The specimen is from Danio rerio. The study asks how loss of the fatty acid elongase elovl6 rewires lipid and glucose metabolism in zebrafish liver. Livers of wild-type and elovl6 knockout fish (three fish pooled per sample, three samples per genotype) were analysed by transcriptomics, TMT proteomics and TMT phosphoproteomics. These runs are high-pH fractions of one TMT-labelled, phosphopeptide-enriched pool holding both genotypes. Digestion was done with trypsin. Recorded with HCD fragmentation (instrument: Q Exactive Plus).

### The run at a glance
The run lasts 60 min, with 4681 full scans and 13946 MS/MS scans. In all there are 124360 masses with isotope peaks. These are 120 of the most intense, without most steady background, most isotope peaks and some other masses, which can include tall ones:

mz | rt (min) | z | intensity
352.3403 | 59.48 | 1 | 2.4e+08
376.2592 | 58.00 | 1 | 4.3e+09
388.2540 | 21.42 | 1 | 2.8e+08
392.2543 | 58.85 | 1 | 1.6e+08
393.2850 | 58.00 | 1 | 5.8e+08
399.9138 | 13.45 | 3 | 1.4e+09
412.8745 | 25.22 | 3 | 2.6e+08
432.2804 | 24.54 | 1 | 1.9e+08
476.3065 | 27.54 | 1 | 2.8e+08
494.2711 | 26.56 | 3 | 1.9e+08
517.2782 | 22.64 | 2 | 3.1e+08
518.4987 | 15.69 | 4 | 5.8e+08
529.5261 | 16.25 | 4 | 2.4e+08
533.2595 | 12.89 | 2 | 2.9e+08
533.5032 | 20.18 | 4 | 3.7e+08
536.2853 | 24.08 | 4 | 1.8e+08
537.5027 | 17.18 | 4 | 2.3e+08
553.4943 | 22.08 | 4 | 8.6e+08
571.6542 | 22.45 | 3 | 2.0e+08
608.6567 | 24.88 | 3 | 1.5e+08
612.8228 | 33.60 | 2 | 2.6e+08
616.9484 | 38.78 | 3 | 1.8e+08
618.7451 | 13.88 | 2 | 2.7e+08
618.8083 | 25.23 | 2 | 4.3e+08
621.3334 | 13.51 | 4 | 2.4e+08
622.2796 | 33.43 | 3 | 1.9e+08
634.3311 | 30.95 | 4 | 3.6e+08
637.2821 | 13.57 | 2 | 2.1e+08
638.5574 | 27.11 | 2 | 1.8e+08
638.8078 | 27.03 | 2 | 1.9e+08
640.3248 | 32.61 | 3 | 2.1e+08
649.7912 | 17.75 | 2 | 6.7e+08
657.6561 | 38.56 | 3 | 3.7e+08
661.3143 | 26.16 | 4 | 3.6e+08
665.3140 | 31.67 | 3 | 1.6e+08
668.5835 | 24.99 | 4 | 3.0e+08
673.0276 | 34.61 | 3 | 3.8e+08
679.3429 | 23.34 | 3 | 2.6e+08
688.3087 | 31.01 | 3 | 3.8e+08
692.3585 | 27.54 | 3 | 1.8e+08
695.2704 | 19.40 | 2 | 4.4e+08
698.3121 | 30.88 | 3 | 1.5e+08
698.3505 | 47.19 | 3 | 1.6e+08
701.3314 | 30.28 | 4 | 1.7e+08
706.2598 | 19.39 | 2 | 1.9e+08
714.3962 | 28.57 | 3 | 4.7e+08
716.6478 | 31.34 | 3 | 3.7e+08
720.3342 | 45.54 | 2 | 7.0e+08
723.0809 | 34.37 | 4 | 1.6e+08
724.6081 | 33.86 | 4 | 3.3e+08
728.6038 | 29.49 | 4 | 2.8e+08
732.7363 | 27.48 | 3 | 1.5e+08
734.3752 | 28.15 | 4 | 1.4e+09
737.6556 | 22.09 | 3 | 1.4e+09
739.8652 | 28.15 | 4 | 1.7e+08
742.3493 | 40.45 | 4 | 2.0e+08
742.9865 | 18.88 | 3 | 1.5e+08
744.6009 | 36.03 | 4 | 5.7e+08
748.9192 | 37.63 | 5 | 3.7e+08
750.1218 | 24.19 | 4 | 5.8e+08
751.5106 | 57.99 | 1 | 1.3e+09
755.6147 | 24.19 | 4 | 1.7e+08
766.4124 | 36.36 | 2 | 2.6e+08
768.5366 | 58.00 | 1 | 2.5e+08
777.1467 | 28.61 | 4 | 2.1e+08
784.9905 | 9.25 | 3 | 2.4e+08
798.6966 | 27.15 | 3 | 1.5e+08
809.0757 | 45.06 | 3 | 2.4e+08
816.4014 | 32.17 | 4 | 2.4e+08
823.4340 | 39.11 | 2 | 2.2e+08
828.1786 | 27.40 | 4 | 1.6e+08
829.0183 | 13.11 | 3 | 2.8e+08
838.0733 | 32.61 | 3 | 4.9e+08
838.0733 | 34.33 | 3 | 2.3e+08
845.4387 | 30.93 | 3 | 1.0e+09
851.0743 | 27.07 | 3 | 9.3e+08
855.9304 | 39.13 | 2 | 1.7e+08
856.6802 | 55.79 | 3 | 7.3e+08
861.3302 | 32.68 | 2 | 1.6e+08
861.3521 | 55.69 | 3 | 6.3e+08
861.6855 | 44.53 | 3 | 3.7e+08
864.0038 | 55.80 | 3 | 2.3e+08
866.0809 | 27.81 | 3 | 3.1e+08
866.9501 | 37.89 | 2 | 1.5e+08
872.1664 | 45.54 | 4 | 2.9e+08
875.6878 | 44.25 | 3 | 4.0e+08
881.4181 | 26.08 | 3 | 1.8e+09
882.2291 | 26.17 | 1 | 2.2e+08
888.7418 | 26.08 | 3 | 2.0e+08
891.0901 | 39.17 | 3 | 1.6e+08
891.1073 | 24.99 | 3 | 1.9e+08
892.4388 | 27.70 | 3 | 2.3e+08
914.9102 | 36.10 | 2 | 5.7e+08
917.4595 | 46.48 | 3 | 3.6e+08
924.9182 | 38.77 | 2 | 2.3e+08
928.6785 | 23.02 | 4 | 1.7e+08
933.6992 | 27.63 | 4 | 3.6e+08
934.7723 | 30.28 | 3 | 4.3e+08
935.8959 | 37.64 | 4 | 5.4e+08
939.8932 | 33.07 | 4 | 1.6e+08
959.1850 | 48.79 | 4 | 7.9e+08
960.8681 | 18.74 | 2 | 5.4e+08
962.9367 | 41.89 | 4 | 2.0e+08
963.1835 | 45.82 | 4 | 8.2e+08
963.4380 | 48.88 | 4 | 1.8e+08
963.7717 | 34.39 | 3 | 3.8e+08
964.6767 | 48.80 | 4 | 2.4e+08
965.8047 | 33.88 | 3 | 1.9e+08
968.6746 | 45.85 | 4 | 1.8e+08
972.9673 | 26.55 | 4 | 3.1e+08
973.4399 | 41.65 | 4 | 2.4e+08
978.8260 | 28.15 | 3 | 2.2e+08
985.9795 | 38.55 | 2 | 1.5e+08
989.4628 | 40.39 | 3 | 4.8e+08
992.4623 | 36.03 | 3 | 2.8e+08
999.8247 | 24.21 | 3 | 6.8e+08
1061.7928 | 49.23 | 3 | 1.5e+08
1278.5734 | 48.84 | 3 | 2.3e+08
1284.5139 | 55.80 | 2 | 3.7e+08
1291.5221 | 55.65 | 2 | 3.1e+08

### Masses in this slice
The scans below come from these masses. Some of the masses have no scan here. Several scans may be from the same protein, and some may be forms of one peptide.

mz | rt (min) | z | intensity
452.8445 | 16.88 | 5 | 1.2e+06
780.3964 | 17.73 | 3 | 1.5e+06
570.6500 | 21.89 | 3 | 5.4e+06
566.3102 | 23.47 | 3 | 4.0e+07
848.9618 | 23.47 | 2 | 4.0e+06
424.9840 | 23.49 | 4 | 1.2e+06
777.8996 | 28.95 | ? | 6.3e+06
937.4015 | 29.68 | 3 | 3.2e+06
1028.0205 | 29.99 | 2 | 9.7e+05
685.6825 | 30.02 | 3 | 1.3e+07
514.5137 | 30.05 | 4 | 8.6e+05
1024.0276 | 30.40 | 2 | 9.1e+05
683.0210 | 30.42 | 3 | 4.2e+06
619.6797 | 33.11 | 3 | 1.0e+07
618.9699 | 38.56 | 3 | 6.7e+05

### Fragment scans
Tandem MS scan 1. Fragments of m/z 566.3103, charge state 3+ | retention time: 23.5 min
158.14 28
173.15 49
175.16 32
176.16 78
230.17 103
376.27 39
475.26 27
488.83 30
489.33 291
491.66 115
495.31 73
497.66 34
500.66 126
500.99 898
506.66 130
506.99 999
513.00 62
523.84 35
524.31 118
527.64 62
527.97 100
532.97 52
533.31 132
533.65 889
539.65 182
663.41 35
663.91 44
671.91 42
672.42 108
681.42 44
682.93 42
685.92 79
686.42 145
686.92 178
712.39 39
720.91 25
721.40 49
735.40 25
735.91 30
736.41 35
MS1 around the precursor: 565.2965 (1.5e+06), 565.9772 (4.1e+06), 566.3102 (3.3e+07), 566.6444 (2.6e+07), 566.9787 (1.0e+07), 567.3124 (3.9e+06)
Proposed peptide: [TMT6plex]-S[Phospho]RS[Phospho]PFK[TMT6plex]K[TMT6plex]
Match confidence: strong, 95%
Protein: RNA-binding motif protein 39a (rbm39a, Q803H1)
Assigned peaks: precursor-H3PO4^3 533.65, y4^2 489.33, tag ion 230.17, y1 376.27, y5-H3PO4^2 523.84

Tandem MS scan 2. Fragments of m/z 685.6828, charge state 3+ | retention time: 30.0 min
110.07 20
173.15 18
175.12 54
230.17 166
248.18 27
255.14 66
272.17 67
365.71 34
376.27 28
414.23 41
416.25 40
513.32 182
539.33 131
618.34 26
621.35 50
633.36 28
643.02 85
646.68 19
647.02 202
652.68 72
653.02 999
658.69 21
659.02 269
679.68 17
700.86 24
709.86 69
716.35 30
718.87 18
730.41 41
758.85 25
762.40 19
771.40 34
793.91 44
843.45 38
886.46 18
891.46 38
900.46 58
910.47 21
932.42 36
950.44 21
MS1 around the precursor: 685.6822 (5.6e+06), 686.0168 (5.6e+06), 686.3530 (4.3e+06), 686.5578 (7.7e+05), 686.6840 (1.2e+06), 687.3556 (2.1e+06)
Proposed peptide: [TMT6plex]-WSGSS[Phospho]TDK[TMT6plex]EPAVPR
Match confidence: weak, 45%
Other possibilities: [TMT6plex]-WS[Phospho]GSSTDK[TMT6plex]EPAVPR (very weak, 30%); [TMT6plex]-WSGS[Phospho]STDK[TMT6plex]EPAVPR (very weak, 20%)
The fragments leave the site open.
Protein: Protein phosphatase 1 regulatory subunit 12C isoform X1 (ppp1r12c, A0A8M2BDL9)
Assigned peaks, taking the likeliest candidate: precursor-H3PO4^3 653.02, y7^2 513.32, tag ion 230.17, y5 539.33, b9-H3PO4^2 709.86, y2 272.17, y2-NH3 255.14, y1 175.12, y9^2 621.35, b11-H3PO4^2 793.91, b1 416.25, b12-H3PO4^2 843.45, b7-H3PO4 932.42, y13-H3PO4^2 771.40, b5-H3PO4 716.35, b9^2 758.85, precursor-H2O^3 679.68

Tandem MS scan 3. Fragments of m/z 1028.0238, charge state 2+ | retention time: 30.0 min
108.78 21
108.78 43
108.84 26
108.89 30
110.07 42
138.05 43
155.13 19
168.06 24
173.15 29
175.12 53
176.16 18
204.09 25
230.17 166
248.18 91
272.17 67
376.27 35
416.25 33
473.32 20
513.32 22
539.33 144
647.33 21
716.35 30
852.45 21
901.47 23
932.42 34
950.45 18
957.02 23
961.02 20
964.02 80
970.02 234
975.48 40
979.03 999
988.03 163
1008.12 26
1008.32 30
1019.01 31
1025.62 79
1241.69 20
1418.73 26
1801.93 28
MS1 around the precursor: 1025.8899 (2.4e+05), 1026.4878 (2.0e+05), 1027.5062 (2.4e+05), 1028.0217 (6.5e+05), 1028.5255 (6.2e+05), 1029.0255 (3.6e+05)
Proposed peptide: [TMT6plex]-WSGSS[Phospho]TDK[TMT6plex]EPAVPR
Match confidence: strong, 90%
Protein: Protein phosphatase 1 regulatory subunit 12C isoform X1 (ppp1r12c, A0A8M2BDL9)
Assigned peaks: precursor-H3PO4^2 979.03, tag ion 230.17, y5 539.33, y7 1025.62, y2 272.17, y1 175.12, b7-H3PO4 932.42, b1 416.25, precursor-H2O^2 1019.01, b5-H3PO4 716.35, b9-H3PO4 1418.73, y7^2 513.32, b4 647.33, y9 1241.69

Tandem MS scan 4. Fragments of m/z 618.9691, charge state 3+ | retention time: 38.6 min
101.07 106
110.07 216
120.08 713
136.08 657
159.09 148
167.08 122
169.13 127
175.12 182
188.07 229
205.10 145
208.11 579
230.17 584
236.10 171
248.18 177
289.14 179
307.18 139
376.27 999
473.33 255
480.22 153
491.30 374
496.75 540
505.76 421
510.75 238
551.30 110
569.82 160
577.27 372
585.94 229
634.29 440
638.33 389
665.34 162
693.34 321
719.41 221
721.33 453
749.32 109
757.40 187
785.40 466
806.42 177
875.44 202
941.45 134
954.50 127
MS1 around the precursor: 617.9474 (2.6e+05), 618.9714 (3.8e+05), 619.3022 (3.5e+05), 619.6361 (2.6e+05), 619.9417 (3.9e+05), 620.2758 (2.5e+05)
Proposed peptide: [TMT6plex]-SFSSFSS[Phospho]PVEDK[TMT6plex]
Match confidence: moderate, 80%
Other possibilities: [TMT6plex]-SFSSFS[Phospho]SPVEDK[TMT6plex] (very weak, 15%)
The fragments leave the site open.
Protein: Histone-lysine N-methyltransferase 2C (kmt2ca, A0A8M2B9E0)
Assigned peaks, taking the likeliest candidate: y1 376.27, imm F 120.08, tag ion 230.17, b5 785.40, b4 638.33, y2 491.30, y4 719.41, a5 757.40, b7-H3PO4 941.45, b3 551.30

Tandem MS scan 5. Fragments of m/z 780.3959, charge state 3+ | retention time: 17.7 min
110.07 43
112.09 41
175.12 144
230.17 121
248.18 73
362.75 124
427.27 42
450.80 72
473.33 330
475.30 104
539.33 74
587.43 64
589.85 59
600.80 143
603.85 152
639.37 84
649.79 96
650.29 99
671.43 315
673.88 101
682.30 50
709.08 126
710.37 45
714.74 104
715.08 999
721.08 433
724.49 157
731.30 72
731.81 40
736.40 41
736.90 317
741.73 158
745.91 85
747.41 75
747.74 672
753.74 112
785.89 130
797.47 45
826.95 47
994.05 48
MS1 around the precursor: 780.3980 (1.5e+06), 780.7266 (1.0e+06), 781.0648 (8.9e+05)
Proposed peptide: [TMT6plex]-K[TMT6plex]HPQQEAS[Phospho]GS[Phospho]PTPK[TMT6plex]
Match confidence: very strong, 99%
Protein: High mobility group protein HMG-I/HMG-Y (hmga1a, Q6NV11)
Assigned peaks: precursor-H3PO4^3 747.74, y2 473.33, y4 671.43, b2 724.49, b6^2 603.85, b10-H3PO4^2 785.89, b2^2 362.75, tag ion 230.17, b4^2 475.30, b8-H3PO4^2 673.88, b7^2 639.37, b5^2 539.33, b1 587.43, y6-H3PO4 797.47, imm H 110.07

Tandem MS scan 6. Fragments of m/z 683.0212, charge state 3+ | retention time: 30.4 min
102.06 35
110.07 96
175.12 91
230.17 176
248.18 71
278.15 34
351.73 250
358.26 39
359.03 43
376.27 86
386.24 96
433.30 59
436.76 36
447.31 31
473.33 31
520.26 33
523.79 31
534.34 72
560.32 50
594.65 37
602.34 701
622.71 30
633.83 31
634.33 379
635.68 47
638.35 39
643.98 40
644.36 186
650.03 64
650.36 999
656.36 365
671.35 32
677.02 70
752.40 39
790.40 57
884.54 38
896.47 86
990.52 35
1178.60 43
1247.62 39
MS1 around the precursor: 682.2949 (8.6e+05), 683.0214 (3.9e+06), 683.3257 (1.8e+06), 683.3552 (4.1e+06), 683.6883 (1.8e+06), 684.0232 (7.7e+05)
Proposed peptide: [TMT6plex]-K[TMT6plex]DS[Phospho]TSSLTENLTGR
Match confidence: very strong, 99%
Protein: Histone-lysine N-methyltransferase 2C (kmt2ca, A0A8M2B9E0)
Assigned peaks: precursor-H3PO4^3 650.36, b2^2 351.73, tag ion 230.17, b3-H3PO4^2 386.24, y1 175.12, precursor-H2O^3 677.02, y7 790.40, y5 560.32, y11 1178.60, y12-H3PO4 1247.62, b10-H3PO4^2 752.40, b4-H3PO4^2 436.76, imm E 102.06, y9 990.52, b5-H2O^2 520.26, y6-H2O 671.35, b6-H3PO4^2 523.79

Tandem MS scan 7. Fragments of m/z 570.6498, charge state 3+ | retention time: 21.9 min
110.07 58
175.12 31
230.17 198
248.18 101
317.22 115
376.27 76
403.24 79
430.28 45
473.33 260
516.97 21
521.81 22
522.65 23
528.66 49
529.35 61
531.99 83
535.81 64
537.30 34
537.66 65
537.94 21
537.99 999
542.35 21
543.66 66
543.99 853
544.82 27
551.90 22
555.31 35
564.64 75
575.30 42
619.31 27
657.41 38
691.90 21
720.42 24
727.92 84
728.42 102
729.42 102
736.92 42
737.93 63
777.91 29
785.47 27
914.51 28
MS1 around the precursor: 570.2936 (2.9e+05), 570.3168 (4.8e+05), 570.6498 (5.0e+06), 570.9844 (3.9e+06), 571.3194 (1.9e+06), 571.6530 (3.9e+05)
Proposed peptide: [TMT6plex]-SLVQQERS[Phospho]PK[TMT6plex]
Match confidence: very strong, 99%
Protein: NACHT, LRR and PYD domains-containing protein 3 isoform X1 (si:ch211-181d7.2, A0A8M6YSM0)
Assigned peaks: precursor-H3PO4^3 537.99, y2 473.33, tag ion 230.17, y1 376.27, precursor-H2O^3 564.64, b7^2 535.81, b3 529.35, b2 430.28, b4 657.41, b6 914.51, b5 785.47, b8^2 619.31, y3-H3PO4 542.35

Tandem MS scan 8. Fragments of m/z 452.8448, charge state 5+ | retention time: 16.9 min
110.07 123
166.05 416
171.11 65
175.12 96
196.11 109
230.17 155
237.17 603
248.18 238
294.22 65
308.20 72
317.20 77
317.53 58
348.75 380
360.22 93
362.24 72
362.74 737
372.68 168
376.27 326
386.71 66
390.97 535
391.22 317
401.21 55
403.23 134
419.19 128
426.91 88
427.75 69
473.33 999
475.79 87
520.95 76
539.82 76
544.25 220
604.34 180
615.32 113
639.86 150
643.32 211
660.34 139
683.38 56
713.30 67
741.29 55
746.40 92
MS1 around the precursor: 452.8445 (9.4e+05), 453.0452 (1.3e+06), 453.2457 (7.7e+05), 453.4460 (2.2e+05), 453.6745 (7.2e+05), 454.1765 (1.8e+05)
Proposed peptide: unassigned

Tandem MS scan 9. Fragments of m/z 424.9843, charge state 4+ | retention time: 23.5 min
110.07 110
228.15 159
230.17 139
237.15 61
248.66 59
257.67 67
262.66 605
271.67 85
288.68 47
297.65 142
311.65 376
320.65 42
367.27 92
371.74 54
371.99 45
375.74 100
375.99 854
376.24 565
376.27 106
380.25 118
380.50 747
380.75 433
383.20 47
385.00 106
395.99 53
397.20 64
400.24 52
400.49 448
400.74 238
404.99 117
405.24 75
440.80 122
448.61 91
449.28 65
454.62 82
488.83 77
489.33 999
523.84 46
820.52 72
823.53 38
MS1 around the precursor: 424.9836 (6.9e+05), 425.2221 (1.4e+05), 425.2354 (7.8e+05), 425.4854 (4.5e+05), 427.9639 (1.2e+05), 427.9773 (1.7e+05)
Proposed peptide: [TMT6plex]-S[Phospho]RS[Phospho]PFK[TMT6plex]K[TMT6plex]
Match confidence: very strong, 99%
Protein: RNA-binding motif protein 39a (rbm39a, Q803H1)
Assigned peaks: y4^2 489.33, precursor-H3PO4^4 400.49, b3-H3PO4^2 311.65, precursor-H3PO4^4 isotope 400.74, b2-H3PO4^2 228.15, tag ion 230.17, y3^2 440.80, y1 376.27, y2^2 367.27, y5-H3PO4^2 523.84

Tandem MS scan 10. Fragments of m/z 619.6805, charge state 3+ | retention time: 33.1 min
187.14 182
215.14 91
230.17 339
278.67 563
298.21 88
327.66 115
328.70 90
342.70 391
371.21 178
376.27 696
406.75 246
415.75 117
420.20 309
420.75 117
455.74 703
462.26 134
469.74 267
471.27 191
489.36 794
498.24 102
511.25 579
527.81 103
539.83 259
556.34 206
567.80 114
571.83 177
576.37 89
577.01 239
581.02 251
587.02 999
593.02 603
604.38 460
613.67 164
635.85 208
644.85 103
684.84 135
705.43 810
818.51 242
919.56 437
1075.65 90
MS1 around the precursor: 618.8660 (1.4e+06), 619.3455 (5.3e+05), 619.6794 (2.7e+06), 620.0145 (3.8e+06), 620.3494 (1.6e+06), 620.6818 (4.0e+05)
Proposed peptide: [TMT6plex]-RS[Phospho]TQGVTLTDLK[TMT6plex]
Match confidence: weak, 55%
Other possibilities: [TMT6plex]-RST[Phospho]QGVTLTDLK[TMT6plex] (weak, 45%)
The fragments leave the site open.
Protein: Protein phosphatase 1 regulatory subunit 12C isoform X1 (ppp1r12c, A0A8M2BDL9)
Assigned peaks, taking the likeliest candidate: precursor-H3PO4^3 587.02, y4 705.43, y2 489.36, y1 376.27, b7-H2O^2 511.25, b3-H3PO4^2 278.67, y3 604.38, y6 919.56, b4-H3PO4^2 342.70, tag ion 230.17, b5^2 420.20, b6^2 469.74, y5 818.51, b10-H3PO4^2 635.85, b3-H3PO4 556.34, b7-H3PO4^2 471.27, TL-CO internal 187.14, b5-H3PO4^2 371.21, precursor-H2O^3 613.67, b10^2 684.84, b6-H3PO4^2 420.75, b3^2 327.66, b8-H2O^2 567.80, b8-H3PO4^2 527.81, TL internal 215.14, y8 1075.65

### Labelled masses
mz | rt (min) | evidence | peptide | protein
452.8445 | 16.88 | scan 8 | unknown | -
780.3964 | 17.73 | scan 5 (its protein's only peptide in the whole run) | [TMT6plex]-K[TMT6plex]HPQQEAS[Phospho]GS[Phospho]PTPK[TMT6plex] | hmga1a (rests on one peptide)
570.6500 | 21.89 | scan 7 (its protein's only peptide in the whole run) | [TMT6plex]-SLVQQERS[Phospho]PK[TMT6plex] | si:ch211-181d7.2 (rests on one peptide)
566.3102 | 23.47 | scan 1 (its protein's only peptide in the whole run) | [TMT6plex]-S[Phospho]RS[Phospho]PFK[TMT6plex]K[TMT6plex] | rbm39a (rests on one peptide)
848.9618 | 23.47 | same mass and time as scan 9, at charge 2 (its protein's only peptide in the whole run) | [TMT6plex]-S[Phospho]RS[Phospho]PFK[TMT6plex]K[TMT6plex] | rbm39a (rests on one peptide)
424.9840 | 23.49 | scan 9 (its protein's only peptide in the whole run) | [TMT6plex]-S[Phospho]RS[Phospho]PFK[TMT6plex]K[TMT6plex] | rbm39a (rests on one peptide)
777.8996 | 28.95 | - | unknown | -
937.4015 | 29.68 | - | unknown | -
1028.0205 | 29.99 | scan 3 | [TMT6plex]-WSGSS[Phospho]TDK[TMT6plex]EPAVPR | ppp1r12c
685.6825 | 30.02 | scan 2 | [TMT6plex]-WSGSS[Phospho]TDK[TMT6plex]EPAVPR (site uncertain) | ppp1r12c
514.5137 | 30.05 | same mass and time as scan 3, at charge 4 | [TMT6plex]-WSGSS[Phospho]TDK[TMT6plex]EPAVPR | ppp1r12c
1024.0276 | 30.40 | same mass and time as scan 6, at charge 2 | [TMT6plex]-K[TMT6plex]DS[Phospho]TSSLTENLTGR | kmt2ca
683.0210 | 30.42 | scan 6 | [TMT6plex]-K[TMT6plex]DS[Phospho]TSSLTENLTGR | kmt2ca
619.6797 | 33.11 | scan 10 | [TMT6plex]-RS[Phospho]TQGVTLTDLK[TMT6plex] (site uncertain) | ppp1r12c
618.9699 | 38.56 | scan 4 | [TMT6plex]-SFSSFSS[Phospho]PVEDK[TMT6plex] (site uncertain) | kmt2ca

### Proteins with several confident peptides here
- Scans 2, 3 and 10: 2 peptides of Protein phosphatase 1 regulatory subunit 12C isoform X1 (ppp1r12c, A0A8M2BDL9). These scans cover residues 16-29 and 462-473 of its 672 residues.
- Scans 4 and 6: 2 peptides of Histone-lysine N-methyltransferase 2C (kmt2ca, A0A8M2B9E0). These scans cover residues 769-780 and 1328-1341 of its 4958 residues.